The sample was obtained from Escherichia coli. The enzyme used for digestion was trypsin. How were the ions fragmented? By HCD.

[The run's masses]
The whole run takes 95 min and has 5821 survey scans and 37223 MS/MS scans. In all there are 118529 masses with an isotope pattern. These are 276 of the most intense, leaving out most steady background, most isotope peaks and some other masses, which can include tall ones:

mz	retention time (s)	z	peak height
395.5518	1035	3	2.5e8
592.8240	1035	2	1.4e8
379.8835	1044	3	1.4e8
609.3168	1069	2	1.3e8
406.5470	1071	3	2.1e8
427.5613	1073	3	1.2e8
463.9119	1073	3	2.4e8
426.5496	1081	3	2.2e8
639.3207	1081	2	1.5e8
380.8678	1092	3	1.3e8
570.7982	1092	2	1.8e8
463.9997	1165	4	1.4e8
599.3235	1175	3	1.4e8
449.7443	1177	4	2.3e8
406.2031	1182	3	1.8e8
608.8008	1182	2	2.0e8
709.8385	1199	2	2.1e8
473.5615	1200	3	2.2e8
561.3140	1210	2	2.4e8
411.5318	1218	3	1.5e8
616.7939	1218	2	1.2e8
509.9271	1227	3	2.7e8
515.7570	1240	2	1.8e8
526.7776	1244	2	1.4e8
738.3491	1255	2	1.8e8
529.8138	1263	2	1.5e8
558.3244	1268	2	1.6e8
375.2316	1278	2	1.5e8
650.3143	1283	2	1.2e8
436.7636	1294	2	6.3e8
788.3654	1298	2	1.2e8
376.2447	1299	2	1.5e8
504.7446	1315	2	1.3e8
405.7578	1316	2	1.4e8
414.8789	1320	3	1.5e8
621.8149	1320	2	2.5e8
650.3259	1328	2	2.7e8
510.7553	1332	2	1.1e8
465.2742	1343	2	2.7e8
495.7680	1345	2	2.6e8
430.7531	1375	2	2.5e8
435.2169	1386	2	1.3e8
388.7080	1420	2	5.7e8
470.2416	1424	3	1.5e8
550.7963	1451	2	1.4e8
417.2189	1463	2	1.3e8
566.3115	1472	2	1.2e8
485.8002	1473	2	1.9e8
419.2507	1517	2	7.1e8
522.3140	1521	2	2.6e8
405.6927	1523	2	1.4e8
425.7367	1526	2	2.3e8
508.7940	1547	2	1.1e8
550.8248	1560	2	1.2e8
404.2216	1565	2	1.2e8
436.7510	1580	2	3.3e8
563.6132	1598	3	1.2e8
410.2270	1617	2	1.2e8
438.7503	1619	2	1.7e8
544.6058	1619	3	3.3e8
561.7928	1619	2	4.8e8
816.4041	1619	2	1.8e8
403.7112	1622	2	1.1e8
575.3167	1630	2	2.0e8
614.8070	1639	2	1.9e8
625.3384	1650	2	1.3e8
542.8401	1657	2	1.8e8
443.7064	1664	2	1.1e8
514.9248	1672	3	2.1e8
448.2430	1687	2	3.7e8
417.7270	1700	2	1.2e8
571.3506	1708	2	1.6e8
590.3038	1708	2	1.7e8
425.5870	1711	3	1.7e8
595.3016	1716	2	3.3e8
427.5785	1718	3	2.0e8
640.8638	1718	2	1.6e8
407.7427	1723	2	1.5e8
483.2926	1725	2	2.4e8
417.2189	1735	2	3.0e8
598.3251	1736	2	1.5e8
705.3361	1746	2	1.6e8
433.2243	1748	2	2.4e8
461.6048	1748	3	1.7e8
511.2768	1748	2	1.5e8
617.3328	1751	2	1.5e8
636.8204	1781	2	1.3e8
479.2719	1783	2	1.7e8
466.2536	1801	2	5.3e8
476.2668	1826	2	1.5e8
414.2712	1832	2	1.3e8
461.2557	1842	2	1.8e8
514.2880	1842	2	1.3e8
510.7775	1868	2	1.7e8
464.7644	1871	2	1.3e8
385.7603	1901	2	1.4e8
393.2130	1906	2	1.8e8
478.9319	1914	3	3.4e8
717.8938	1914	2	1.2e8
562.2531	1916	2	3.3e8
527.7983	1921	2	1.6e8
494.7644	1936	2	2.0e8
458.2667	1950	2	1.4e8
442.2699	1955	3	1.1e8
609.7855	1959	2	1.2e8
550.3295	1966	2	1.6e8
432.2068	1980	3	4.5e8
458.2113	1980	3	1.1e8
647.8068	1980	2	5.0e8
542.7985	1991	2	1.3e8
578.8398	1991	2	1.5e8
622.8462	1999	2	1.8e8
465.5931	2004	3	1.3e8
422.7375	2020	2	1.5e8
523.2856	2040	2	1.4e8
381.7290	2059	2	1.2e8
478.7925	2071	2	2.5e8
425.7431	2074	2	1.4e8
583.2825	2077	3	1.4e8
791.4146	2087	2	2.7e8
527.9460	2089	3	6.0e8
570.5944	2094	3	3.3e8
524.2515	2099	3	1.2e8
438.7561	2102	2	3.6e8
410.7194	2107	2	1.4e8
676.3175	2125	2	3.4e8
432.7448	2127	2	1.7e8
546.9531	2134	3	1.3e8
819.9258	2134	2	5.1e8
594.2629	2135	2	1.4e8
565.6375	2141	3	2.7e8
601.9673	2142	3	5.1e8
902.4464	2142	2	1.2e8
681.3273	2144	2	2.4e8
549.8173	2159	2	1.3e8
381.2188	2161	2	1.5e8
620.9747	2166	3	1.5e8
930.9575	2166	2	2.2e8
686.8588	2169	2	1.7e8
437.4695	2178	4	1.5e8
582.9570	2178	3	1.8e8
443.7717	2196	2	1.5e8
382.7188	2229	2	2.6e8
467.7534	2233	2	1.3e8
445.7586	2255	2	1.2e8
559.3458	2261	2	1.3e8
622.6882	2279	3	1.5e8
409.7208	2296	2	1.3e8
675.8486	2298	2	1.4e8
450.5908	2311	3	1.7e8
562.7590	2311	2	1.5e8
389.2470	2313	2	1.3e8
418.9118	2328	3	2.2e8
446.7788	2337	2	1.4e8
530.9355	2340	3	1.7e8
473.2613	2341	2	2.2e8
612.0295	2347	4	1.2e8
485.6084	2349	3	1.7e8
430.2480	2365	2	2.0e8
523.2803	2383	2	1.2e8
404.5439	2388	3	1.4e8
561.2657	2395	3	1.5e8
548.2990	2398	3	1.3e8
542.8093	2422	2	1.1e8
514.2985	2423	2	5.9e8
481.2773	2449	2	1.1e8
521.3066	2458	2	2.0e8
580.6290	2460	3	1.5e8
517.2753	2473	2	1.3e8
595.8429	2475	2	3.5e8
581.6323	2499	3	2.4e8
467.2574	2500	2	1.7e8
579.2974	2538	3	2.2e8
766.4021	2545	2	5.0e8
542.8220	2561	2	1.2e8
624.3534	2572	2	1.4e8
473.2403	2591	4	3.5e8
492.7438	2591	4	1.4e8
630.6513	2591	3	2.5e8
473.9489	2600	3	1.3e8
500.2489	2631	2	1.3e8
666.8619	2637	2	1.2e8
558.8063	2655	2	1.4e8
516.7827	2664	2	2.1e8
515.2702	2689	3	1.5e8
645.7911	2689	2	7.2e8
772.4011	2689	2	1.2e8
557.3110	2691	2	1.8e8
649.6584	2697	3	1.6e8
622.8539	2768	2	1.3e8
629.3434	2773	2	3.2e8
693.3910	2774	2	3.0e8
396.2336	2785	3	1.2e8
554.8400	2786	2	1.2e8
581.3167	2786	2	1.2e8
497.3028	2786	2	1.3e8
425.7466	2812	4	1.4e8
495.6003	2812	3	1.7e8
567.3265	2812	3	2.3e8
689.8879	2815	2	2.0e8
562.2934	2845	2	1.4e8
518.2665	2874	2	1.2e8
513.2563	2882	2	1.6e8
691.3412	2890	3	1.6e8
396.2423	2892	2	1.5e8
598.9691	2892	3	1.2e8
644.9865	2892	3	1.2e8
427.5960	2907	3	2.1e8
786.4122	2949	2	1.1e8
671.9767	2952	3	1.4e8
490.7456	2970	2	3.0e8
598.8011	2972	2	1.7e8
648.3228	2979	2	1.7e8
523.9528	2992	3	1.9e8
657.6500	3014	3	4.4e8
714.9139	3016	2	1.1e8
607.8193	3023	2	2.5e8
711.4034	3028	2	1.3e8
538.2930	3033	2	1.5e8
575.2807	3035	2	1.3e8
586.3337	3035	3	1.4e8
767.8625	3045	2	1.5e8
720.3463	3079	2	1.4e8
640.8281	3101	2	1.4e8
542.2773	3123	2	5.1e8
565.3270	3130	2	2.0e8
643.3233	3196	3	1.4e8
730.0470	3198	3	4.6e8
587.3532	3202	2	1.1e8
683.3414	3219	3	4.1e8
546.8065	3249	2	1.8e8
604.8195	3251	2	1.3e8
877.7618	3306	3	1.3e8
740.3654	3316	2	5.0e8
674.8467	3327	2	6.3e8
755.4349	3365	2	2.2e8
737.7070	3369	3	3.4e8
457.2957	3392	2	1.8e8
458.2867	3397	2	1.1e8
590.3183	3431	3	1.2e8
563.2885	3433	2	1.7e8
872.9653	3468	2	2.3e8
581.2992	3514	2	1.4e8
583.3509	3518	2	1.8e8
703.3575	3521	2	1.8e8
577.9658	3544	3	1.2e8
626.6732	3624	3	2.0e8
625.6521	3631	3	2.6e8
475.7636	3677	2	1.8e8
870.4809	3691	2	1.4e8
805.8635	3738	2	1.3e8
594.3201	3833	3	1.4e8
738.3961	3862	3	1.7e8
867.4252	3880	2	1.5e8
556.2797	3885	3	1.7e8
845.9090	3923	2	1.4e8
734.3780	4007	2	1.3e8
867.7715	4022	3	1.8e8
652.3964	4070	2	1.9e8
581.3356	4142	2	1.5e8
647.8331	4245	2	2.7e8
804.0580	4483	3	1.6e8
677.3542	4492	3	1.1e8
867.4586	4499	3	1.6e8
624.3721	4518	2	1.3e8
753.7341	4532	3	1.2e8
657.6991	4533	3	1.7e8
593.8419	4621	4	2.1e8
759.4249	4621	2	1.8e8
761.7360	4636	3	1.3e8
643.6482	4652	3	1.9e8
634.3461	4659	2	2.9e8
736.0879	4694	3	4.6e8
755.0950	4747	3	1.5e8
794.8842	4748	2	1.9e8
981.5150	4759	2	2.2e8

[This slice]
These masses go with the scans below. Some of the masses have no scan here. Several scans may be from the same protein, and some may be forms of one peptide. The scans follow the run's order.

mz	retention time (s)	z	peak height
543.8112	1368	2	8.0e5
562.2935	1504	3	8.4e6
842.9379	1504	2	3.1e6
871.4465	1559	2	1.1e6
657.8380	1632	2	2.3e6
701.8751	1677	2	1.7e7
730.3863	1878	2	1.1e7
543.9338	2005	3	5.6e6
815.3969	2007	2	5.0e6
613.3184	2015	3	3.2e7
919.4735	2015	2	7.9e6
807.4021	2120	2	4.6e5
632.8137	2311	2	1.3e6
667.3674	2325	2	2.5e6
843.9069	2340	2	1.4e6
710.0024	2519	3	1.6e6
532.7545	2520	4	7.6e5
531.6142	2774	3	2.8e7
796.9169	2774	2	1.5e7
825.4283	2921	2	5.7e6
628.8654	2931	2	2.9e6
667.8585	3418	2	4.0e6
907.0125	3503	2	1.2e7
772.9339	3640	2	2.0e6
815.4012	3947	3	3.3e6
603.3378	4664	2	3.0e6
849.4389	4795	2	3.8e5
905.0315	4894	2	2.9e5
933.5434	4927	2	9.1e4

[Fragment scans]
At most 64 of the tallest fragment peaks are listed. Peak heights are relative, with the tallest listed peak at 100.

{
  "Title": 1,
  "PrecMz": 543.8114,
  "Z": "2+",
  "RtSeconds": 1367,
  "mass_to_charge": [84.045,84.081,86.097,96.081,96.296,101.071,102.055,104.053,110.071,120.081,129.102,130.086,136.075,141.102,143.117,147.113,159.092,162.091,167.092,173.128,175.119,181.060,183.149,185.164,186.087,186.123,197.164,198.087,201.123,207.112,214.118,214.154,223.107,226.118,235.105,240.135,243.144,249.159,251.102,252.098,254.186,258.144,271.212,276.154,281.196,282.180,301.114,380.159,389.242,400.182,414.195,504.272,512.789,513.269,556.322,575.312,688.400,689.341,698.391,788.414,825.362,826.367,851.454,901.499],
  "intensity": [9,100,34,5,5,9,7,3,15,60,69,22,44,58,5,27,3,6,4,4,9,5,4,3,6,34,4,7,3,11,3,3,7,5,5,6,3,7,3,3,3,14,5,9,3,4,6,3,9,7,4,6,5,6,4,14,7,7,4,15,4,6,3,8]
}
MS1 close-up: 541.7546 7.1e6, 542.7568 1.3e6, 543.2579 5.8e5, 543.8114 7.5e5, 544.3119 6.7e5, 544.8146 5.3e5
Peak identities: y_1 +K 147.113, y_2 +E 276.154, y_3 +I 389.242, y_4 +D 504.272, y_5 +A 575.312, y_6 +N 689.341, y_7 +V 788.414, y_8 +L 901.499, b_1 +(cam)-K 186.123, b_6 698.391, y_1-18 129.102, y_1-17 130.086, y_2-18 258.144, b_2-18 281.196, b_2-17 282.180, a_2 271.212, int NAD 301.114, int VNAD 400.182, int NADI 414.195, immonium E-18 84.045, immonium K-17 84.081, immonium L/I 86.097, immonium E 102.055
Possible identities:
  (cam)-KLVNADIEK (moderate, 80%)
  K(cam)LVNADIEK (very weak, 10%)
Source protein: Protein YcgL (ycgL, P0AB45)

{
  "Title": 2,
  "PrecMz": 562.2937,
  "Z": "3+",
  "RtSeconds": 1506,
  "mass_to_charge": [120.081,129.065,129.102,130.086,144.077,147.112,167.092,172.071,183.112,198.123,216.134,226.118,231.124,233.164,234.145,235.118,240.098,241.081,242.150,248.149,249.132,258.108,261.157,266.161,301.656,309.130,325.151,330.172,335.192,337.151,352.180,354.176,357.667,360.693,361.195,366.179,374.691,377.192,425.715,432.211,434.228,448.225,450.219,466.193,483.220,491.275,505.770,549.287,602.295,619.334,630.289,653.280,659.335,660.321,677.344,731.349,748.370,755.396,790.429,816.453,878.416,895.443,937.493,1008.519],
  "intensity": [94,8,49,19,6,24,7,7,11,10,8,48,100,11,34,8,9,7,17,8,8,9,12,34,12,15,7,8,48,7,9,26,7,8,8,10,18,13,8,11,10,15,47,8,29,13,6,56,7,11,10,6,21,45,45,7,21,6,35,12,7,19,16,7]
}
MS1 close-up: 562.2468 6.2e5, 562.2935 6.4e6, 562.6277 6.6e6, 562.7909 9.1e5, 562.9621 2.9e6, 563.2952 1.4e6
Peak identities: y_1 +K 147.112, y_2 +S 234.145, y_3 +T 335.192, y_4 +D 450.219, y_5 +V 549.287, y_6 +Q 677.344, y_7 +L 790.429, y_8 +F 937.493, b_2 +KH 266.161, b_4 +PQ 491.275, b_5 +Q 619.334, b_6 +E 748.370, b_6^2 374.691, b_7 +F 895.443, b_7^2 448.225, b_8 +L 1008.519, y_1-18 129.102, y_1-17 130.086, y_2-18 216.134, y_4-18 432.211, y_6-18 659.335, y_6-17 660.321, y_6-18^2 330.172, b_2-18 248.149, b_2-17 249.132, b_5-17^2 301.656, b_6-17 731.349, b_6-17^2 366.179, b_7-17 878.416, int PQ-28 198.123, int PQ 226.118, int FL-28 233.164, int HP 235.118, int QE-18 240.098, int LQ 242.150, int QE 258.108, int FL 261.157, int PQQ 354.176, int PQQE 483.220, int PQQEF 630.289, immonium F 120.081
Possible identities:
  KHPQQEFLQVDTSK (very strong, 99%)
Source protein: ATP-dependent Clp protease ATP-binding subunit ClpX (clpX, P0A6H3)

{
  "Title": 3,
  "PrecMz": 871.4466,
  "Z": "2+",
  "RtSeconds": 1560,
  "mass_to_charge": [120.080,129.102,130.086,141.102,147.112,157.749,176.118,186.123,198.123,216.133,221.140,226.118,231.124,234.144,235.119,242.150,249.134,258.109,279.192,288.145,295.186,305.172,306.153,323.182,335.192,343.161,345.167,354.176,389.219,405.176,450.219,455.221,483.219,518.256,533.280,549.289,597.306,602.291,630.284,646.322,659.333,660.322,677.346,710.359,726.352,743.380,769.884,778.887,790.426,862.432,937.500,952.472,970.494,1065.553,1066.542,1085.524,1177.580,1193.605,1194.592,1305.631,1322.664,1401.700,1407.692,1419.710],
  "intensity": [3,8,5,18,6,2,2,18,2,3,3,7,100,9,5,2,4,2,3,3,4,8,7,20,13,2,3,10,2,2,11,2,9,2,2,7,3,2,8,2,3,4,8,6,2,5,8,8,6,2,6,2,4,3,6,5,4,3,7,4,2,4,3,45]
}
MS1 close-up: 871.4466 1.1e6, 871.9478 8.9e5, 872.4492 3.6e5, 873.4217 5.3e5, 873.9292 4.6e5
Compared with scan 2, the neutral mass is about 57.02 Da heavier. The peaks in common include scan 2's y_1, y_2, y_3, y_4, y_5, y_6, y_7 and y_8. Shifted by that mass: scan 2's b_2 to 323.182, b_7 to 952.472, b_8 to 1065.553.
Peak identities: y_1 +K 147.112, y_2 +S 234.144, y_3 +T 335.192, y_4 +D 450.219, y_5 +V 549.289, y_6 +Q 677.346, y_7 +L 790.426, y_8 +F 937.500, y_9 +E 1066.542, y_10 +Q 1194.592, y_11 +Q 1322.664, y_12 +P 1419.710, y_12^2 710.359, y_13^2 +H 778.887, b_1 +(cam)-K 186.123, b_2 +H 323.182, b_7 952.472, b_8 +L 1065.553, b_8^2 533.280, b_9 +Q 1193.605, b_9^2 597.306, b_11 +VD 1407.692, y_1-18 129.102, y_1-17 130.086, y_2-18 216.133, y_6-17 660.322, y_10-17 1177.580, y_11-17 1305.631, y_12-18 1401.700, y_13-18^2 769.884, b_2-18 305.172, b_2-17 306.153, a_2 295.186, p-18^2 862.432, int PQ-28 198.123, int PQ 226.118, int HP 235.119, int LQ 242.150, int QE 258.109, int QVD 343.161, int PQQ 354.176, int FLQ 389.219, int QEF 405.176, int PQQE 483.219, int PQQEF 630.284, immonium F 120.080
Possible identities:
  (cam)-KHPQQEFLQVDTSK (moderate, 80%)
  K(cam)HPQQEFLQVDTSK (very weak, 5%)
Source protein: ATP-dependent Clp protease ATP-binding subunit ClpX (clpX, P0A6H3)

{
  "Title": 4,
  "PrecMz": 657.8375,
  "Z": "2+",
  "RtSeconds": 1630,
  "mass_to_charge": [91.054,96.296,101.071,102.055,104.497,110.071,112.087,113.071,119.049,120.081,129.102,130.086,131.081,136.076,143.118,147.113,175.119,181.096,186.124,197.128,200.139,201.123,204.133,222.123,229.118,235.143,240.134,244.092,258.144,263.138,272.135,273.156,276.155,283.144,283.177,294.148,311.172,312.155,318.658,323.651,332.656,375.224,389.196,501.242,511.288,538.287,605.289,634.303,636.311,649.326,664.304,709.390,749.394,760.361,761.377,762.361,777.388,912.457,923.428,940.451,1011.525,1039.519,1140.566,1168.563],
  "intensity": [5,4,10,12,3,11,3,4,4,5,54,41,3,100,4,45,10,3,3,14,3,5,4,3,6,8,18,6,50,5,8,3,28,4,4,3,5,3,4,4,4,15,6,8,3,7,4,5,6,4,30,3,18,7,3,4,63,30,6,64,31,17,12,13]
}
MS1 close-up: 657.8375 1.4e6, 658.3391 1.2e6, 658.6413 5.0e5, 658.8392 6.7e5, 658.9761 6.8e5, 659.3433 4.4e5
Peak identities: y_1 +K 147.113, y_2 +E 276.155, y_3 +V 375.224, y_4 +Y 538.287, b_2 +RD 272.135, b_4 +QT 501.242, b_5 +Y 664.304, b_5^2 332.656, b_6 +L 777.388, b_6^2 389.196, b_7 +Y 940.451, b_8 +V 1039.519, b_9 +E 1168.563, y_1-18 129.102, y_1-17 130.086, y_2-18 258.144, y_9-18 1140.566, b_5-18^2 323.651, b_6-17 760.361, b_7-17 923.428, a_5 636.311, a_6 749.394, a_7 912.457, a_8 1011.525, p-17^2 649.326, int VE-28 201.123, int VE 229.118, int YV-28 235.143, int DQ 244.092, int YV 263.138, immonium Q 101.071, immonium E 102.055, immonium R-17 112.087, immonium Y 136.076
Possible identities:
  RDQTYLYVEK (very strong, 99%)
Source protein: Protein YcgL (ycgL, P0AB45)

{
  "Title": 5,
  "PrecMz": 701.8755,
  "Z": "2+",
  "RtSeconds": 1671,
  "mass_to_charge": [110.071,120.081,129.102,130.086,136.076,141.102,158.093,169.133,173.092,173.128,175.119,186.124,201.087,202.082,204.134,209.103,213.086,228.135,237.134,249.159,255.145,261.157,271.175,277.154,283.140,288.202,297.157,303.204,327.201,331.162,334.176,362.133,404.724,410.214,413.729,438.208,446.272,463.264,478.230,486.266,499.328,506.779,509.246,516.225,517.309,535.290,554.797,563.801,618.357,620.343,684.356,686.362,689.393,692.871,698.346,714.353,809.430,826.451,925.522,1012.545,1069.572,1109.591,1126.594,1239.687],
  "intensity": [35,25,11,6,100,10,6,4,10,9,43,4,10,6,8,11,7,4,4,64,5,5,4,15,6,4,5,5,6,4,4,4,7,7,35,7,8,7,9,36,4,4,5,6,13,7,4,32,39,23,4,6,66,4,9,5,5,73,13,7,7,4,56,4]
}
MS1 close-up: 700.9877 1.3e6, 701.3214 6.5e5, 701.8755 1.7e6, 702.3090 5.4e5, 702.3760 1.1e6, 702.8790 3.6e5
Peak identities: y_1 +R 175.119, y_2 +L 288.202, y_4 +GT 446.272, y_5 +A 517.309, y_6 +T 618.357, y_7 +A 689.393, y_8 +H 826.451, y_8^2 413.729, y_9 +V 925.522, y_9^2 463.264, y_10 +S 1012.545, y_10^2 506.779, y_11 +G 1069.572, y_11^2 535.290, y_12 +G 1126.594, y_12^2 563.801, y_13 +L 1239.687, y_13^2 620.343, b_2 +YL 277.154, b_3 +G 334.176, b_5 +GS 478.230, b_7 +VH 714.353, y_1-17 158.093, y_2-17 271.175, y_8-17 809.430, y_8-18^2 404.724, y_12-18^2 554.797, a_2 249.159, a_7 686.362, p-18^2 692.871, int AT 173.092, int GGS 202.082, int HA 209.103, int LGG 228.135, int VH 237.134, int TAGT 331.162, immonium H 110.071, immonium Y 136.076
Possible identities:
  YLGGSVHATAGTLR (very strong, 99%)
Source protein: Uncharacterized lipoprotein YbjP (ybjP, P75818)

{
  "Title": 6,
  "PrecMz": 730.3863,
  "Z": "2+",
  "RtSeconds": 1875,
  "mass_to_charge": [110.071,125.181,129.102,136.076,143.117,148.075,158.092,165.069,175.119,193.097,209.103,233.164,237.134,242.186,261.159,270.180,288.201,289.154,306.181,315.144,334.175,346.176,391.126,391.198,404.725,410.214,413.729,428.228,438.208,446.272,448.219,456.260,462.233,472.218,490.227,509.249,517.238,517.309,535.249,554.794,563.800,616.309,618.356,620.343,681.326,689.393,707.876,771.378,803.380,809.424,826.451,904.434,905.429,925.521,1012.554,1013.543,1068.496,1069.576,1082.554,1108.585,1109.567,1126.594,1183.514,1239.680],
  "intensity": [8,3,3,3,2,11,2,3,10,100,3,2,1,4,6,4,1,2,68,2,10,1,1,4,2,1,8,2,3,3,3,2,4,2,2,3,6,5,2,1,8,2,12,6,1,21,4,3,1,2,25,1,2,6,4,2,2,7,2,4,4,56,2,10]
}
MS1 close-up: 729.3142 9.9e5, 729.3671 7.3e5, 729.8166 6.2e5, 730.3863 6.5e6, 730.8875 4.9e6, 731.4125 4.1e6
Against scan 5, the neutral mass is about 57.02 Da heavier. The peaks in common include scan 5's y_8^2, y_9, y_10, y_11, y_12, y_12^2, y_13 and y_13^2. Shifted by that mass: that scan's b_2 to 334.175, b_3 to 391.198, b_5 to 535.249, b_7 to 771.378.
Peak identities: y_1 +R 175.119, y_2 +L 288.201, y_4 +GT 446.272, y_5 +A 517.309, y_6 +T 618.356, y_7 +A 689.393, y_8 +H 826.451, y_8^2 413.729, y_9 +V 925.521, y_10 +S 1012.554, y_11 +G 1069.576, y_12 +G 1126.594, y_12^2 563.800, y_13 +L 1239.680, y_13^2 620.343, b_2 +(cam)-YL 334.175, b_3 +G 391.198, b_4 +G 448.219, b_5 +S 535.249, b_7 +VH 771.378, y_1-17 158.092, y_8-17 809.424, y_8-18^2 404.725, y_12-18 1108.585, y_12-17 1109.567, y_12-18^2 554.794, b_5-18 517.238, b_6-18 616.309, a_1 193.097, a_2 306.181, int HA 209.103, int VH 237.134, immonium H 110.071, immonium Y 136.076
Possible identities:
  (cam)-YLGGSVHATAGTLR (moderate, 80%)
Source protein: Uncharacterized lipoprotein YbjP (ybjP, P75818), if the peptide is right

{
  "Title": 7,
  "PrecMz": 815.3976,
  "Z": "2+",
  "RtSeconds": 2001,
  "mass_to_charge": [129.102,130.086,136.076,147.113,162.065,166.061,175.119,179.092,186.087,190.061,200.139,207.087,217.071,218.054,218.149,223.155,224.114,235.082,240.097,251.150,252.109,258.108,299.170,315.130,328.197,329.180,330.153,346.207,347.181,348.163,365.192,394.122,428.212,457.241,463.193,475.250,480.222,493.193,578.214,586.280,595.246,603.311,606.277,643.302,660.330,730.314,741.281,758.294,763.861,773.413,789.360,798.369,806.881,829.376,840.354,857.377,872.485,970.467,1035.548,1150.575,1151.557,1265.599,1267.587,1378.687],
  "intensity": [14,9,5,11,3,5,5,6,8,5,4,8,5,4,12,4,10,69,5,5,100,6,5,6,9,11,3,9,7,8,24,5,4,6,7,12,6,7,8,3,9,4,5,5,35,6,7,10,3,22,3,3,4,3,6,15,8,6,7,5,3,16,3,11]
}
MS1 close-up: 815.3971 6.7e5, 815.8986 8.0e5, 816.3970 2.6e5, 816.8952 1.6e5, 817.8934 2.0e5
Peak identities: y_1 +K 147.113, y_2 +A 218.149, y_3 +Q 346.207, y_4 +E 475.250, y_5 +Q 603.311, y_6 +G 660.330, y_7 +I 773.413, y_8 +V 872.485, y_9 +Y 1035.548, y_10 +D 1150.575, y_11 +D 1265.599, y_12 +L 1378.687, b_2 +NH 252.109, b_3 +L 365.192, b_4 +D 480.222, b_5 +D 595.246, b_7 +YV 857.377, b_8 +I 970.467, y_1-18 129.102, y_1-17 130.086, y_2-18 200.139, y_3-18 328.197, y_3-17 329.180, y_4-18 457.241, y_5-17 586.280, y_6-17 643.302, b_2-17 235.082, b_3-18 347.181, b_3-17 348.163, b_4-17 463.193, b_5-17 578.214, b_6-17 741.281, b_7-17 840.354, a_2 224.114, p-17^2 806.881, int GQ 186.087, int HL-28 223.155, int QE-18 240.097, int HL 251.150, int QE 258.108, int IGQ 299.170, int GQE 315.130, int DDY 394.122, int IGQE 428.212, int DDYV 493.193, immonium Y 136.076
Possible identities:
  NHLDDYVIGQEQAK (very strong, 99%)
Source protein: ATP-dependent Clp protease ATP-binding subunit ClpX (clpX, P0A6H3)

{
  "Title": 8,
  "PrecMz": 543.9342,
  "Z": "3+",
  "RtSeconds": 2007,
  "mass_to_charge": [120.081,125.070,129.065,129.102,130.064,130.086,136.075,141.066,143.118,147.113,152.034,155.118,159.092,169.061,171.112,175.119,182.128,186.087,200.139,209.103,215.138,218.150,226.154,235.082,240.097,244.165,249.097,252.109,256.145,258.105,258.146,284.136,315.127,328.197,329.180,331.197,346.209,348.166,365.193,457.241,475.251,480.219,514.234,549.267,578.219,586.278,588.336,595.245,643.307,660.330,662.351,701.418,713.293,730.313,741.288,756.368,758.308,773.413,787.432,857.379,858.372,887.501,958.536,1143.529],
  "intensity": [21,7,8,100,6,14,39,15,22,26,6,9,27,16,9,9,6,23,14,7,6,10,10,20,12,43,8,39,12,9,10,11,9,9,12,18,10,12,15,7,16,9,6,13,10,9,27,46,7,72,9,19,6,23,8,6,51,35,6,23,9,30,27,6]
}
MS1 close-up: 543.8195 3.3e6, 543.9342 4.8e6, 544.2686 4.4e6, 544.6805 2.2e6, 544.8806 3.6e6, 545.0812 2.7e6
Same neutral mass as scan 7, in a different charge state and at about the same time. Shared peaks include that scan's b_5, b_7, y_1, y_2, y_3, y_4, y_6 and y_7.
Peak identities: y_1 +K 147.113, y_2 +A 218.150, y_3 +Q 346.209, y_4 +E 475.251, y_6 +GQ 660.330, y_7 +I 773.413, b_2 +NH 252.109, b_3 +L 365.193, b_4 +D 480.219, b_5 +D 595.245, b_6 +Y 758.308, b_7 +V 857.379, y_1-18 129.102, y_1-17 130.086, y_2-18 200.139, y_3-18 328.197, y_3-17 329.180, y_4-18 457.241, y_5-17 586.278, y_6-17 643.307, b_2-17 235.082, b_3-17 348.166, b_5-17 578.219, b_6-17 741.288, a_6 730.313, int IG-28 143.118, int IG 171.112, int GQ 186.087, int GQE 315.127, immonium Y 136.075
Possible identities:
  NHLDDYVIGQEQAK (very strong, 99%)
Source protein: ATP-dependent Clp protease ATP-binding subunit ClpX (clpX, P0A6H3)

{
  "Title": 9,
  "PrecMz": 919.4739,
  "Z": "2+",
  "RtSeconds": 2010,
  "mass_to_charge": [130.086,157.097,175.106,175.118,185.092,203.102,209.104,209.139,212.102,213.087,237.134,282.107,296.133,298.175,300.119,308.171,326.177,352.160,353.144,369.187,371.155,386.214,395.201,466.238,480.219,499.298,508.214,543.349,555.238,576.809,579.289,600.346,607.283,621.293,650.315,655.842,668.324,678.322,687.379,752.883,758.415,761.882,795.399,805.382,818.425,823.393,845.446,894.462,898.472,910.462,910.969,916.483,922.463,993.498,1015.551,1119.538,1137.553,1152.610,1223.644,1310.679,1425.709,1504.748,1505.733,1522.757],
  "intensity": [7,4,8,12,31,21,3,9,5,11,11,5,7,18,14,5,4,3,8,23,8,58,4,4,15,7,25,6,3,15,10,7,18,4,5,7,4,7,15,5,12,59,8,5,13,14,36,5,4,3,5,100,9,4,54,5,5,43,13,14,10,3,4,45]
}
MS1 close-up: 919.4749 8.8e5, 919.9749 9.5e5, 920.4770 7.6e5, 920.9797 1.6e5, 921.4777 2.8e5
Peak identities: y_1 +R 175.118, y_3 +PN 386.214, y_4 +I 499.298, y_5 +T 600.346, y_6 +S 687.379, y_7 +A 758.415, y_8 +S 845.446, y_9 +A 916.483, y_10 +V 1015.551, y_11 +H 1152.610, y_11^2 576.809, y_12 +A 1223.644, y_13 +S 1310.679, y_13^2 655.842, y_14 +D 1425.709, y_15 +P 1522.757, y_15^2 761.882, y_16^2 +L 818.425, b_2 +TT 203.102, b_8 823.393, b_9 +V 922.463, b_10 +A 993.498, y_3-17 369.187, y_9-18 898.472, y_15-18 1504.748, y_15-17 1505.733, y_15-18^2 752.883, b_2-18 185.092, b_3-18 298.175, b_7-18 668.324, b_8-18 805.382, a_2 175.106, a_8 795.399, a_9 894.462, p-18^2 910.462, int AH 209.104, int HV-28 209.139, int PN 212.102, int PD 213.087, int HV 237.134, int PDS-18 282.107, int SAH 296.133, int PDS 300.119, int AHV 308.171, int PDSA 371.155, int SAHV 395.201, int PDSAH 508.214, int PDSAHV 607.283, p-18^2 iso1 910.969
Possible identities:
  TTLPDSAHVASASTIPNR (very strong, 99%)
Source protein: Uncharacterized lipoprotein YbjP (ybjP, P75818)

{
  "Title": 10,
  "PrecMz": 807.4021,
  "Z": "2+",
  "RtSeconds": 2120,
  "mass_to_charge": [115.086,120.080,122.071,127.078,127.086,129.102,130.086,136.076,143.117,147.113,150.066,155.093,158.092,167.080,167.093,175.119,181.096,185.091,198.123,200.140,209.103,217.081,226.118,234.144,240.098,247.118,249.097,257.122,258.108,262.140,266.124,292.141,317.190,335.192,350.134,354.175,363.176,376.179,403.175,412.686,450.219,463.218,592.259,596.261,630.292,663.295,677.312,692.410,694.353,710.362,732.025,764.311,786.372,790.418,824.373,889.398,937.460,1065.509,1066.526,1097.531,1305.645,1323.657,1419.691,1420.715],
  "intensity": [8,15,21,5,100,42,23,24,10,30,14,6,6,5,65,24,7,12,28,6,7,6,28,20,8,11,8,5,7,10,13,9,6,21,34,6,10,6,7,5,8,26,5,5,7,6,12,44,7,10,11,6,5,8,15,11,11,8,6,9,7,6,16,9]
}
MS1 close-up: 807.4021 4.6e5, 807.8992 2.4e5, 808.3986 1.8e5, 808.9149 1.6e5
Relative to scan 2, the neutral mass is about 71.07 Da lighter. Recurring here: that scan's y_1, y_2, y_3, y_4 and y_7. Moved by the same mass, divided by the ion's charge: scan 2's b_6 to 677.312 (b_5 here), b_7 to 824.373 (b_6 here), b_7^2 to 412.686 (b_6^2 here), b_8 to 937.460 (b_7 here).
Peak identities: y_1 +K 147.113, y_2 +S 234.144, y_3 +T 335.192, y_4 +D 450.219, y_7 +LQV 790.418, y_9 +EF 1066.526, y_12 +PQQ 1419.691, y_12^2 710.362, b_2 +(cam)-HP 292.141, b_5 +QQE 677.312, b_6 +F 824.373, b_6^2 412.686, b_7 +L 937.460, b_8 +Q 1065.509, y_1-18 129.102, y_1-17 130.086, y_11-17 1305.645, b_3-17 403.175, a_1 167.093, int PQQ 354.175, int PQQEF 630.292, immonium F 120.080
Possible identities:
  (cam)-HPQQEFLQVDTSK (weak, 55%)
  H(cam)PQQEFLQVDTSK (very weak, 35%)
Source protein: ATP-dependent Clp protease ATP-binding subunit ClpX (clpX, P0A6H3)

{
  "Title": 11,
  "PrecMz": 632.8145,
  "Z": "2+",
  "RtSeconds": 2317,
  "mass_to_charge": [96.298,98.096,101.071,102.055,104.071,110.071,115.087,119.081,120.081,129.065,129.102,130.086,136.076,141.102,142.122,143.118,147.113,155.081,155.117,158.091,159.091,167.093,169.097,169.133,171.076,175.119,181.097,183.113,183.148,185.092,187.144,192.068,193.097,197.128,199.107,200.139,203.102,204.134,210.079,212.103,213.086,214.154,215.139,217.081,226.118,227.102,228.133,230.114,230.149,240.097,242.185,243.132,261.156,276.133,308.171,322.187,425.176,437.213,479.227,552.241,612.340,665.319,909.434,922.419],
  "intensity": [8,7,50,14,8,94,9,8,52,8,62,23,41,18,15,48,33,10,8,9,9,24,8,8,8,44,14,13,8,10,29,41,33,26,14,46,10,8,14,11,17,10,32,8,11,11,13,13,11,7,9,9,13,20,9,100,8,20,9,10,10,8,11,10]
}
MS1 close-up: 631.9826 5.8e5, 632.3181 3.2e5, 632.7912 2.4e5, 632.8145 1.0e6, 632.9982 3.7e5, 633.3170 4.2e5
Peak identities: y_1 +K 147.113, y_2 +N 261.156, y_4 +SM 479.227, y_8 909.434, b_2 +NL 228.133, y_1-18 129.102, y_1-17 130.086, a_2 200.139, immonium Q 101.071
Possible identities:
  NLQTTLDSMNK (strong, 90%)
Source protein: Intermembrane transport protein PqiB (pqiB, P43671)

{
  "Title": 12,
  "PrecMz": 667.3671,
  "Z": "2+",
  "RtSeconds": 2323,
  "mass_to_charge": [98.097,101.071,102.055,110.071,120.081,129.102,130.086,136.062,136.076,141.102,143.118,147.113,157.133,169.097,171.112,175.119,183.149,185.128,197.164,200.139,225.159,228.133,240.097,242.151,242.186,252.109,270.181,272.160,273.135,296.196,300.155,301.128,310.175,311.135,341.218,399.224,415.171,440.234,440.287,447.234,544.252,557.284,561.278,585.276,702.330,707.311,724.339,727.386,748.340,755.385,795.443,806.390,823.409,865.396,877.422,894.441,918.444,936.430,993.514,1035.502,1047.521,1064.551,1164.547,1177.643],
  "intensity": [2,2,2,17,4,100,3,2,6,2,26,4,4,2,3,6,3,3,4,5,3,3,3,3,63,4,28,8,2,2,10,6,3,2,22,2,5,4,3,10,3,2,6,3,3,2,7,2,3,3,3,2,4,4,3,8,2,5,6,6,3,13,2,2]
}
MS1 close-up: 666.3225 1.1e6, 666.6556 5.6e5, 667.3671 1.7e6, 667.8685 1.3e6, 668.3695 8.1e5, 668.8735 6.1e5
Peak identities: y_1 +K 147.113, y_2 +Y 310.175, y_3 +H 447.234, y_4 +N 561.278, y_5 +Y 724.339, y_6 +V 823.409, y_7 +A 894.441, y_8 +V 993.514, y_9 +A 1064.551, y_10 +L 1177.643, b_2 +(cam)-VL 270.181, b_3 +A 341.218, b_4 +V 440.287, y_1-17 130.086, y_4-17 544.252, y_5-17 707.311, y_7-17 877.422, y_9-17 1047.521, a_1 129.102, a_2 242.186, int AV-28 143.118, int LA-28 157.133, int AV 171.112, int LA 185.128, int AVA 242.151, int NH 252.109, int HY-28 273.135, int HY 301.128, int YNH 415.171, immonium H 110.071, immonium Y 136.076
Possible identities:
  (cam)-VLAVAVYNHYK (strong, 85%)
Source protein: ATP-dependent Clp protease ATP-binding subunit ClpX (clpX, P0A6H3)

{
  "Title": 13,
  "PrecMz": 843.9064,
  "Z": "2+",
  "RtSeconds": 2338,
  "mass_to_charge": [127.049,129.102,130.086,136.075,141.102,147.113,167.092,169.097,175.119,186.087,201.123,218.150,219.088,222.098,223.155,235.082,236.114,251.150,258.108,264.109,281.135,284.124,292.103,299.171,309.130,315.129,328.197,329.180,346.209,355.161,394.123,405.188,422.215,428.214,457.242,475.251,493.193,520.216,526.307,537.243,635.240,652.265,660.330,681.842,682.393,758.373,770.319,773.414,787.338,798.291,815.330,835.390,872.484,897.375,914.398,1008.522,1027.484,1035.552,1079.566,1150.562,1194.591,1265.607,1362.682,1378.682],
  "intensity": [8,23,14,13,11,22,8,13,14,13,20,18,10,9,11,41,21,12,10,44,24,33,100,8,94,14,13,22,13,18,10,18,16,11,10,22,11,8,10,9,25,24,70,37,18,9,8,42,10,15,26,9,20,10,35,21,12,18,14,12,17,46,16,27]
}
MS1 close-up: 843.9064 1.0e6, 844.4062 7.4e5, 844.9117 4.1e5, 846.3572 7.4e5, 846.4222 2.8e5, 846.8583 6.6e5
Against scan 8, the neutral mass is about 57.02 Da heavier. The peaks in common include that scan's y_1, y_2, y_3, y_4, y_6 and y_7. Shifted by that mass: scan 8's b_2 to 309.130, b_3 to 422.215, b_4 to 537.243, b_5 to 652.265, b_6 to 815.330.
Peak identities: y_1 +K 147.113, y_2 +A 218.150, y_3 +Q 346.209, y_4 +E 475.251, y_6 +GQ 660.330, y_7 +I 773.414, y_8 +V 872.484, y_9 +Y 1035.552, y_10 +D 1150.562, y_11 +D 1265.607, y_12 +L 1378.682, y_13^2 +H 758.373, b_2 +(cam)-NH 309.130, b_3 +L 422.215, b_4 +D 537.243, b_5 +D 652.265, b_6 +Y 815.330, b_7 +V 914.398, b_8 +I 1027.484, y_1-18 129.102, y_1-17 130.086, y_2-17 201.123, y_3-18 328.197, y_3-17 329.180, y_4-18 457.242, b_2-17 292.103, b_3-17 405.188, b_4-17 520.216, b_5-17 635.240, b_7-17 897.375, a_2 281.135, a_6 787.338, p-17^2 835.390, int GQ 186.087, int HL-28 223.155, int HL 251.150, int QE 258.108, int IGQ 299.171, int GQE 315.129, int DDY 394.123, int IGQE 428.214, int DDYV 493.193, immonium Y 136.075
Possible identities:
  (cam)-NHLDDYVIGQEQAK (strong, 85%)
Source protein: ATP-dependent Clp protease ATP-binding subunit ClpX (clpX, P0A6H3)

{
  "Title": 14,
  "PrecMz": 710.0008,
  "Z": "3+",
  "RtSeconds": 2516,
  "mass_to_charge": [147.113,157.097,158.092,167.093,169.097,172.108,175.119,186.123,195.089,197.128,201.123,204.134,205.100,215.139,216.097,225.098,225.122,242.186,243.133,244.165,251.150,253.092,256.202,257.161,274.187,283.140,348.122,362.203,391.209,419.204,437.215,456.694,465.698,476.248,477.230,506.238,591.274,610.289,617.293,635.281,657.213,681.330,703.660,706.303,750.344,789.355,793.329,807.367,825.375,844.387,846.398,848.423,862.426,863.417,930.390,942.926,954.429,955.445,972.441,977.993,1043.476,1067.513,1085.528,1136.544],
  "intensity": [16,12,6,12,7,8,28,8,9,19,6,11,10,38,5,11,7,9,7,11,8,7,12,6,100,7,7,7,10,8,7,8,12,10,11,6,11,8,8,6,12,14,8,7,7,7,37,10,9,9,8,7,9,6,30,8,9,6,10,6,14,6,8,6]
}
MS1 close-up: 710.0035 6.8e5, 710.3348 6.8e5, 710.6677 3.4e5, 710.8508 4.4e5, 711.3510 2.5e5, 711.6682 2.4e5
Peak identities: y_1 +R 175.119, y_2 +V 274.187, y_4 +SD 476.248, y_5 +D 591.274, y_6 +D 706.303, y_7 +S 793.329, y_8 +H 930.390, y_8^2 465.698, y_9 +L 1043.476, y_15^2 846.398, y_16^3 +H 610.289, b_2 +EL 243.133, b_4 +GH 437.215, b_8 825.375, b_9 +F 972.441, b_10 +L 1085.528, y_1-17 158.092, y_2-17 257.161, y_8-18^2 456.694, b_2-18 225.122, b_4-18 419.204, b_5-18 506.238, b_6-18 635.281, b_8-18 807.367, b_9-18 954.429, b_10-18 1067.513, a_2 215.139, int GH-28 167.093, int GH 195.089, int HS 225.098, int LH 251.150
Possible identities:
  ELGHSETAFLLHSDDSDVR (very strong, 99%)
Source protein: Uncharacterized isomerase YddE (yddE, P58292)

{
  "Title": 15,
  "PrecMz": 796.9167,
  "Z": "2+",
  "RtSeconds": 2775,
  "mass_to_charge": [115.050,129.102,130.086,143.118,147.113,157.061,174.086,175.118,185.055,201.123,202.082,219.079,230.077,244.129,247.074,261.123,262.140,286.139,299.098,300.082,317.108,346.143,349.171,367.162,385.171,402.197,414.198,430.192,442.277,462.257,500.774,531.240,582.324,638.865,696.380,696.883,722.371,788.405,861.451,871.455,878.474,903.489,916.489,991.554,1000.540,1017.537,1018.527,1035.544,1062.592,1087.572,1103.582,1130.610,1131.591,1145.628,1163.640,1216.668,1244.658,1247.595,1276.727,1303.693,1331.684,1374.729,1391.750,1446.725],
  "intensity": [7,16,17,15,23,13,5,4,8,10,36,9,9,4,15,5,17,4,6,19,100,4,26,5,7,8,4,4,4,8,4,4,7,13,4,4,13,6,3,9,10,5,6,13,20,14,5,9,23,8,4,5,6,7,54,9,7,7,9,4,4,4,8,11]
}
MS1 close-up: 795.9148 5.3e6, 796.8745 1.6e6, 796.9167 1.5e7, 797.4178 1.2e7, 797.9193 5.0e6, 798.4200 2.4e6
Peak identities: y_1 +K 147.113, y_2 +D 262.140, y_3 +S 349.171, y_4 +L 462.257, y_6 +PY 722.371, y_7 +R 878.474, y_8 +L 991.554, y_9 +A 1062.592, y_10 +T 1163.640, y_10^2 582.324, y_11 +I 1276.727, y_11^2 638.865, y_12 +D 1391.750, y_12^2 696.380, b_2 +SN 202.082, b_3 +D 317.108, b_4 +I 430.192, b_5 +T 531.240, b_8 +ALR 871.455, b_11 +PYL 1244.658, b_12 +S 1331.684, b_13 +D 1446.725, y_1-18 129.102, y_1-17 130.086, y_2-18 244.129, y_7-17 861.451, y_10-18 1145.628, y_12-17 1374.729, b_2-17 185.055, b_3-18 299.098, b_3-17 300.082, a_2 174.086, a_4 402.197, a_11 1216.668, a_12 1303.693, p-17^2 788.405, int LS 201.123, int ND 230.077, int PY 261.123, int TALR 442.277, y_12^2 iso1 696.883
Possible identities:
  SNDITALRPYLSDK (very strong, 99%)
Source protein: Uncharacterized lipoprotein YbjP (ybjP, P75818)

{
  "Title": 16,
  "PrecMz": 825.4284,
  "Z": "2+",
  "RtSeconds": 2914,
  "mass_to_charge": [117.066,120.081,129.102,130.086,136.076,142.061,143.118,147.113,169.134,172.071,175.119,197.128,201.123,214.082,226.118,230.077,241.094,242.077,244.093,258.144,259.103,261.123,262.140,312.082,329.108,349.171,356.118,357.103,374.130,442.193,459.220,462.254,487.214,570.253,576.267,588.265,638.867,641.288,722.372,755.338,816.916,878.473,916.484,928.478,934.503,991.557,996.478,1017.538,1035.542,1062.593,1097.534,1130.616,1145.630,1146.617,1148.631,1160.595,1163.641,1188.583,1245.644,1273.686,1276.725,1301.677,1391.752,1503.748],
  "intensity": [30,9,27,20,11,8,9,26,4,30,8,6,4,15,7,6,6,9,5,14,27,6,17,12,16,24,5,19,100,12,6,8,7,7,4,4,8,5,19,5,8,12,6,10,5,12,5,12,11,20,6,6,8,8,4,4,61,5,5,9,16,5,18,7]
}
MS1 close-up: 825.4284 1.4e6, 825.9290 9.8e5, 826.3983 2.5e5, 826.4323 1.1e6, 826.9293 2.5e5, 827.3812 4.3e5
Against scan 15, the neutral mass is about 57.02 Da heavier. The peaks in common include that scan's y_6, y_7, y_8, y_9, y_10, y_11, y_11^2 and y_12. Moved by the same mass: scan 15's b_2 to 259.103, b_3 to 374.130, b_4 to 487.214, b_5 to 588.265, b_8 to 928.478.
Peak identities: y_1 +K 147.113, y_2 +D 262.140, y_3 +S 349.171, y_4 +L 462.254, y_6 +PY 722.372, y_7 +R 878.473, y_8 +L 991.557, y_9 +A 1062.593, y_10 +T 1163.641, y_11 +I 1276.725, y_11^2 638.867, y_12 +D 1391.752, b_2 +(cam)-SN 259.103, b_3 +D 374.130, b_4 +I 487.214, b_5 +T 588.265, b_8 +ALR 928.478, b_11 +PYL 1301.677, b_13 +SD 1503.748, y_1-18 129.102, y_1-17 130.086, y_10-18 1145.630, y_10-17 1146.617, b_2-18 241.094, b_2-17 242.077, b_3-18 356.118, b_3-17 357.103, b_5-18 570.253, b_6-18 641.288, a_1 117.066, a_4 459.220, a_11 1273.686, p-17^2 816.916, int LS 201.123, int ND 230.077, int PY 261.123, int PYLSD 576.267, immonium Y 136.076
Possible identities:
  (cam)-SNDITALRPYLSDK (moderate, 65%)
Source protein: Uncharacterized lipoprotein YbjP (ybjP, P75818), if the peptide is right

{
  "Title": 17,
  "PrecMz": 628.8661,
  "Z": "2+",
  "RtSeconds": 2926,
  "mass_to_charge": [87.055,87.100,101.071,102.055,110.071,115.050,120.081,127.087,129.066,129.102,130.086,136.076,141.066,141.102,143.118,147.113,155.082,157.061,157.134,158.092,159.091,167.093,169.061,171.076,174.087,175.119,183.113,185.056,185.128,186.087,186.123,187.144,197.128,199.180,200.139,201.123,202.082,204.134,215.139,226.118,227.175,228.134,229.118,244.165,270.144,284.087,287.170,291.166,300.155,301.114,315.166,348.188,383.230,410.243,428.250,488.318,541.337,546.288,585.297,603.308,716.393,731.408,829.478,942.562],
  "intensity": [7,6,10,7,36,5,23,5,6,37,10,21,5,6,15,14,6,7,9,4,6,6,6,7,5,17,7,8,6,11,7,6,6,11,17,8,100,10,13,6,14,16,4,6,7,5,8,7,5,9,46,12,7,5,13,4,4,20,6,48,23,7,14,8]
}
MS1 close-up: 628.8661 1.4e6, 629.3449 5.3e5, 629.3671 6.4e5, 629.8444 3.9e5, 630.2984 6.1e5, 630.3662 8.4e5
Peak identities: y_1 +K 147.113, y_2 +G 204.134, y_3 +S 291.166, y_4 +G 348.188, y_6 +PT 546.288, y_7 +G 603.308, y_8 +I 716.393, y_9 +L 829.478, y_10 +L 942.562, b_2 +SN 202.082, b_3 +I 315.166, b_4 +L 428.250, b_5 +L 541.337, y_1-18 129.102, y_1-17 130.086, y_2-18 186.123, y_7-18 585.297, b_2-17 185.056, b_4-18 410.243, a_2 174.087, a_3 287.170, int GP-28 127.087, int GP 155.082, int IL-28 199.180, int NI-28 200.139, int IL 227.175, int NI 228.134, immonium N 87.055
Possible identities:
  SNILLIGPTGSGK (very strong, 99%)
Source protein: ATP-dependent Clp protease ATP-binding subunit ClpX (clpX, P0A6H3)

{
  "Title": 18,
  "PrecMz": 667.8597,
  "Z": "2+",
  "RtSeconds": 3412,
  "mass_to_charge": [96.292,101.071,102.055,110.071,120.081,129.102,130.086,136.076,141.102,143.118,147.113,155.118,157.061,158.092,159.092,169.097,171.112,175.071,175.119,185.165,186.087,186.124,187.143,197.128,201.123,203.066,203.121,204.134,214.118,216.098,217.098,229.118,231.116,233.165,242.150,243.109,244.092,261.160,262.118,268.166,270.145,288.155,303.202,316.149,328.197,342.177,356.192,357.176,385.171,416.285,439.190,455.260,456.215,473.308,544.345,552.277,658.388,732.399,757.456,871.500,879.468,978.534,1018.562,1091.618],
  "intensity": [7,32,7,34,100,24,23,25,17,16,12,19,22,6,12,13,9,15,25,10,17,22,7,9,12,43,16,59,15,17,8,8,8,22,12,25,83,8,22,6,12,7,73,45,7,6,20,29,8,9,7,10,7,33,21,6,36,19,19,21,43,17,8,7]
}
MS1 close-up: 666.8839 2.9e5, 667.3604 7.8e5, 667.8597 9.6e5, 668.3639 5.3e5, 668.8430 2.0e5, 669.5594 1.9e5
Peak identities: nothing assigned
Possible identities: unassigned

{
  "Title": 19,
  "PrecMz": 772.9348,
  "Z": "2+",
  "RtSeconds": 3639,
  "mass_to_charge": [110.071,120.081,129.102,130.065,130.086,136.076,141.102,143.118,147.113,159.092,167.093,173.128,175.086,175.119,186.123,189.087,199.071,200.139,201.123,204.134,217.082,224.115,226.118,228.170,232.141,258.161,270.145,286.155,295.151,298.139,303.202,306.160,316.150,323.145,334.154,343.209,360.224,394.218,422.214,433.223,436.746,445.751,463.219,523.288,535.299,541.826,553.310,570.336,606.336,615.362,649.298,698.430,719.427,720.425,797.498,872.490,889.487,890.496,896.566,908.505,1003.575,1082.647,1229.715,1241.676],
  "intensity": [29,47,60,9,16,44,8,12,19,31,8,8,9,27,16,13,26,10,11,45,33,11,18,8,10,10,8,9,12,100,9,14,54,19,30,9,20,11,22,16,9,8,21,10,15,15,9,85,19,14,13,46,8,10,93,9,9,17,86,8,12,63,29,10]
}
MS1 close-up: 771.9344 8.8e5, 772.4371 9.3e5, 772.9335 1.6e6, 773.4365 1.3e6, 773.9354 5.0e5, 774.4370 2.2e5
Peak identities: y_1 +R 175.119, y_2 +G 232.141, y_5 +PQI 570.336, y_6 +K 698.430, y_7 +V 797.498, y_8 +V 896.566, y_9 +W 1082.647, y_9^2 541.826, y_10 +F 1229.715, y_10^2 615.362, b_2 +DT 217.082, b_3 +V 316.150, b_4 +F 463.219, b_5 +W 649.298, y_5-17 553.310, b_2-18 199.071, b_3-18 298.139, a_2 189.087, int TV-28 173.128, int TV 201.123, int PQ 226.118, int VK 228.170, int WV-28 258.161, int WV 286.155, int FW-28 306.160, int FW 334.154, int VFW 433.223, immonium F 120.081, immonium W 159.092
Possible identities:
  DTVFWVVKPQIGR (very strong, 99%)
Source protein: Intermembrane transport protein PqiB (pqiB, P43671)

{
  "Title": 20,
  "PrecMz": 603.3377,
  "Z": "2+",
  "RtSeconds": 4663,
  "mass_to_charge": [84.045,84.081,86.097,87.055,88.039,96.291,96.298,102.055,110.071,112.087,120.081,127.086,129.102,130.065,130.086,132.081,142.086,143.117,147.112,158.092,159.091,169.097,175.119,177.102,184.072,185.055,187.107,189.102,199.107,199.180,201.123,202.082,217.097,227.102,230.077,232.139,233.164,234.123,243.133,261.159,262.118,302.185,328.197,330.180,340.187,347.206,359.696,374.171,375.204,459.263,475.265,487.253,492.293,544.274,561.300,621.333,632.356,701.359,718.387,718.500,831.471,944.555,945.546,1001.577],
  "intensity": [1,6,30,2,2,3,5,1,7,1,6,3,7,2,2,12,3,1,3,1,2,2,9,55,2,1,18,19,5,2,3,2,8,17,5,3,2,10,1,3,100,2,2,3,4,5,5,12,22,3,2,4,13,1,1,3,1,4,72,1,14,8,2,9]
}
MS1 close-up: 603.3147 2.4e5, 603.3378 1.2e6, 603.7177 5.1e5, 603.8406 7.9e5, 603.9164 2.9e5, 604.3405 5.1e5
Peak identities: y_1 +R 175.119, y_2 +G 232.139, y_4 +FI 492.293, y_5 +E 621.333, y_6 +P 718.387, y_6^2 359.696, y_7 +I 831.471, y_8 +L 944.555, y_9 +G 1001.577, b_2 +(cam)-FG 262.118, b_3 +L 375.204, y_1-17 158.092, y_3-17 328.197, y_4-17 475.265, y_6-17 701.359, a_1 177.102, a_2 234.123, a_3 347.206, int PE-28 199.107, int PE 227.102, int FI-28 233.164, int FI 261.159, int IPE 340.187, int PEF 374.171, int IPEF 487.253, int PEFIG 544.274, immonium E-18 84.045, immonium L/I 86.097, immonium E 102.055, immonium R-17 112.087, immonium F 120.081
Possible identities:
  (cam)-FGLIPEFIGR (strong, 90%)
Source protein: ATP-dependent Clp protease ATP-binding subunit ClpX (clpX, P0A6H3)

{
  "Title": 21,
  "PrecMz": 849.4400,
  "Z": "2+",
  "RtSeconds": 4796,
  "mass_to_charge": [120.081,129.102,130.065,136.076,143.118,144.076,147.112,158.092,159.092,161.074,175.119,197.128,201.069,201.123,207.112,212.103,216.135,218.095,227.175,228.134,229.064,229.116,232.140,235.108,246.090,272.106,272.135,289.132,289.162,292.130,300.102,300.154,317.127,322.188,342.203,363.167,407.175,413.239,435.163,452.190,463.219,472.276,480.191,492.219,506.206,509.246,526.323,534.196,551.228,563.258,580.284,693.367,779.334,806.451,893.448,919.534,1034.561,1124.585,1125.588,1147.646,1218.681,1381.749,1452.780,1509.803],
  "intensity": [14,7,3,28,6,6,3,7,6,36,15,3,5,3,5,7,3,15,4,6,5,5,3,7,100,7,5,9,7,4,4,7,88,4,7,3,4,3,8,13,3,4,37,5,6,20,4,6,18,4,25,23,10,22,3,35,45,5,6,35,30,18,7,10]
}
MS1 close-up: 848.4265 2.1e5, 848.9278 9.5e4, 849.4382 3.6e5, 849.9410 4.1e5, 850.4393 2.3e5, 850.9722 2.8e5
Peak identities: y_1 +R 175.119, y_2 +G 232.140, y_3 +G 289.162, y_5 +GY 509.246, y_6 +A 580.284, y_7 +L 693.367, y_8 +L 806.451, y_9 +L 919.534, y_10 +D 1034.561, y_11 +I 1147.646, y_12 +A 1218.681, y_13 +Y 1381.749, y_14 +A 1452.780, y_15 +G 1509.803, b_2 +(cam)-MG 246.090, b_3 +A 317.127, b_4 +Y 480.191, b_5 +A 551.228, b_7 +ID 779.334, y_1-17 158.092, y_3-17 272.135, y_5-17 492.219, y_6-17 563.258, a_1 161.074, a_2 218.095, a_3 289.132, int ID-28 201.123, int AY-28 207.112, int LL 227.175, int ID 229.116, int AY 235.108, int GAY 292.130, int AID 300.154, int IDL 342.203, int GAYA 363.167, int AIDL 413.239, int YAID 463.219, immonium Y 136.076
Possible identities:
  (cam)-MGAYAIDLLLAGYGGR (strong, 90%)
Source protein: ATP-dependent 6-phosphofructokinase isozyme 1 (pfkA, P0A797)

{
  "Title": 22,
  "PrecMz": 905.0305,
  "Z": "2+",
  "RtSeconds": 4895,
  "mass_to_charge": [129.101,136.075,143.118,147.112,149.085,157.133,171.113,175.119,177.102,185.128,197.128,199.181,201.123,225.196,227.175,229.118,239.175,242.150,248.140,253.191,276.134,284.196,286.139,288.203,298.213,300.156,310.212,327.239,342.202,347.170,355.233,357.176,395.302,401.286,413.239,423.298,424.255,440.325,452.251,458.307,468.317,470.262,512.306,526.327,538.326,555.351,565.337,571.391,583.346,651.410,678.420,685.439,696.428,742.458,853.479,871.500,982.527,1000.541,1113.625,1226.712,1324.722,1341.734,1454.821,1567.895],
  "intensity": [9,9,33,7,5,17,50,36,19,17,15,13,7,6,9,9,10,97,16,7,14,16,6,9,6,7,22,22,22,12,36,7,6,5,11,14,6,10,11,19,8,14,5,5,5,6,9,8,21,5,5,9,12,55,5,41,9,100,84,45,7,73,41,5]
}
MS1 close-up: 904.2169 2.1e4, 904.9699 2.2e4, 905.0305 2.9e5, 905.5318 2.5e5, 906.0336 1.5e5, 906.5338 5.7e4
Peak identities: y_1 +R 175.119, y_2 +I 288.203, y_3 +L 401.286, y_4 +G 458.307, y_5 +L 571.391, y_6 +N 685.439, y_7 +G 742.458, y_8 +E 871.500, y_9 +E 1000.541, y_10 +I 1113.625, y_11 +L 1226.712, y_12 +D 1341.734, y_13 +L 1454.821, y_14 +L 1567.895, b_2 +GL 171.113, b_3 +A 242.150, b_4 +L 355.233, b_5 +L 468.317, b_6 +D 583.346, b_7 +L 696.428, y_9-18 982.527, b_6-18 565.337, b_7-18 678.420, a_2 143.118, a_4 327.239, a_5 440.325, a_6 555.351, int LA-28 157.133, int LA 185.128, int LL-28 199.181, int LD-28 201.123, int LL 227.175, int LD 229.118, int LGL 284.196, int LAL 298.213, int LLD 342.202, int ALLD 413.239
Possible identities:
  GLALLDLIEEGNLGLIR (very strong, 99%)
Source protein: RNA polymerase sigma factor RpoS (rpoS, P13445)

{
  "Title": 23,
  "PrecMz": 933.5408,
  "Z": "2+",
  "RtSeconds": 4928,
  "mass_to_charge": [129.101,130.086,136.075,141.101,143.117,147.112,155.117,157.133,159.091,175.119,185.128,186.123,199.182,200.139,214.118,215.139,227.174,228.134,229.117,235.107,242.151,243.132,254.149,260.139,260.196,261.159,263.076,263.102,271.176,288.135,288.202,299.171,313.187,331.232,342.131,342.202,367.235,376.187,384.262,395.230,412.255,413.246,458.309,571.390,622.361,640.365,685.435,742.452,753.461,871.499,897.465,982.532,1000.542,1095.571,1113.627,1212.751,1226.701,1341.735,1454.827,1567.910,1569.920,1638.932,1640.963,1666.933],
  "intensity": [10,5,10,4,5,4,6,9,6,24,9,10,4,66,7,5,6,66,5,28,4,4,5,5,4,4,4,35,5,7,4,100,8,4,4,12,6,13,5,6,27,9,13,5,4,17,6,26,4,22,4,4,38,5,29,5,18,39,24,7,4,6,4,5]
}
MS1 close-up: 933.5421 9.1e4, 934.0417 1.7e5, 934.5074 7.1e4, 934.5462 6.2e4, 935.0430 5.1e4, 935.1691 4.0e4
Compared with scan 22, the neutral mass is about 57.02 Da heavier. Shared peaks include that scan's y_7, y_8, y_9, y_10, y_11, y_12, y_13 and y_14. Shifted by that mass: that scan's b_2 to 228.134, b_3 to 299.171, b_4 to 412.255, b_6 to 640.365.
Peak identities: y_1 +R 175.119, y_2 +I 288.202, y_4 +GL 458.309, y_5 +L 571.390, y_6 +N 685.435, y_7 +G 742.452, y_8 +E 871.499, y_9 +E 1000.542, y_10 +I 1113.627, y_11 +L 1226.701, y_12 +D 1341.735, y_13 +L 1454.827, y_14 +L 1567.910, y_15 +A 1638.932, b_2 +(cam)-GL 228.134, b_3 +A 299.171, b_4 +L 412.255, b_6 +LD 640.365, y_3-17 384.262, y_9-18 982.532, b_6-18 622.361, a_2 200.139, a_3 271.176, int LA-28 157.133, int LA 185.128, int LL-28 199.182, int IE-28 215.139, int LL 227.174, int LD 229.117, int IE 243.132, int LLD 342.202
Possible identities:
  (cam)-GLALLDLIEEGNLGLIR (moderate, 70%)
Source protein: RNA polymerase sigma factor RpoS (rpoS, P13445), if the peptide is right

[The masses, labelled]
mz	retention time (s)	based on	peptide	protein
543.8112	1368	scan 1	(cam)-KLVNADIEK (site uncertain)	ycgL
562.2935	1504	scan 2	KHPQQEFLQVDTSK	clpX
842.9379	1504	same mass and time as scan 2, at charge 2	KHPQQEFLQVDTSK	clpX
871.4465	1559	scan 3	(cam)-KHPQQEFLQVDTSK (site uncertain)	clpX
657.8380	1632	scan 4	RDQTYLYVEK	ycgL
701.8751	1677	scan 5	YLGGSVHATAGTLR	ybjP
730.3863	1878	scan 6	(cam)-YLGGSVHATAGTLR (uncertain)	ybjP, if the peptide is right
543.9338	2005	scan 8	NHLDDYVIGQEQAK	clpX
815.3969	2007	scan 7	NHLDDYVIGQEQAK	clpX
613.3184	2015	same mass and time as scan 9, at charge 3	TTLPDSAHVASASTIPNR	ybjP
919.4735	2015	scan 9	TTLPDSAHVASASTIPNR	ybjP
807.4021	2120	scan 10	(cam)-HPQQEFLQVDTSK (site uncertain)	clpX
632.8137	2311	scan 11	NLQTTLDSMNK	pqiB
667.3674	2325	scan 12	(cam)-VLAVAVYNHYK	clpX
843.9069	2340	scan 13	(cam)-NHLDDYVIGQEQAK	clpX
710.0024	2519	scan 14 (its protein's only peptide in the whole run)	ELGHSETAFLLHSDDSDVR	yddE (rests on one peptide)
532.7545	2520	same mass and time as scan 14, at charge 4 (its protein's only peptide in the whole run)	ELGHSETAFLLHSDDSDVR	yddE (rests on one peptide)
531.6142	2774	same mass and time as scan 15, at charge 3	SNDITALRPYLSDK	ybjP
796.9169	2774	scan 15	SNDITALRPYLSDK	ybjP
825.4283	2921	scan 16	(cam)-SNDITALRPYLSDK (uncertain)	ybjP, if the peptide is right
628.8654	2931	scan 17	SNILLIGPTGSGK	clpX
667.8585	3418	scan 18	unlabelled	-
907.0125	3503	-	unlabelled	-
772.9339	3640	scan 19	DTVFWVVKPQIGR	pqiB
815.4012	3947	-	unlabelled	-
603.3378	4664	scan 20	(cam)-FGLIPEFIGR	clpX
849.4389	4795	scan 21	(cam)-MGAYAIDLLLAGYGGR	pfkA
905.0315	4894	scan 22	GLALLDLIEEGNLGLIR	rpoS
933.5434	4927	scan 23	(cam)-GLALLDLIEEGNLGLIR (uncertain)	rpoS, if the peptide is right

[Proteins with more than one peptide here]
- Scans 1 and 4: 2 peptides of Protein YcgL (ycgL, P0AB45). These scans cover residues 22-31 and 62-70 of its 108 residues.
- Scans 2, 3, 7, 8, 10, 12, 13, 17 and 20: 6 peptides of ATP-dependent Clp protease ATP-binding subunit ClpX (clpX, P0A6H3). These scans cover residues 72-85, 87-97, 113-125, 229-242 and 298-307 of its 424 residues.
- Scans 5, 9 and 15: 3 peptides of Uncharacterized lipoprotein YbjP (ybjP, P75818). These scans cover residues 57-70, 97-114 and 152-165 of its 171 residues. Scans 6 and 16 may belong here too.
- Scans 11 and 19: 2 peptides of Intermembrane transport protein PqiB (pqiB, P43671). These scans cover residues 101-113 and 453-463 of its 546 residues.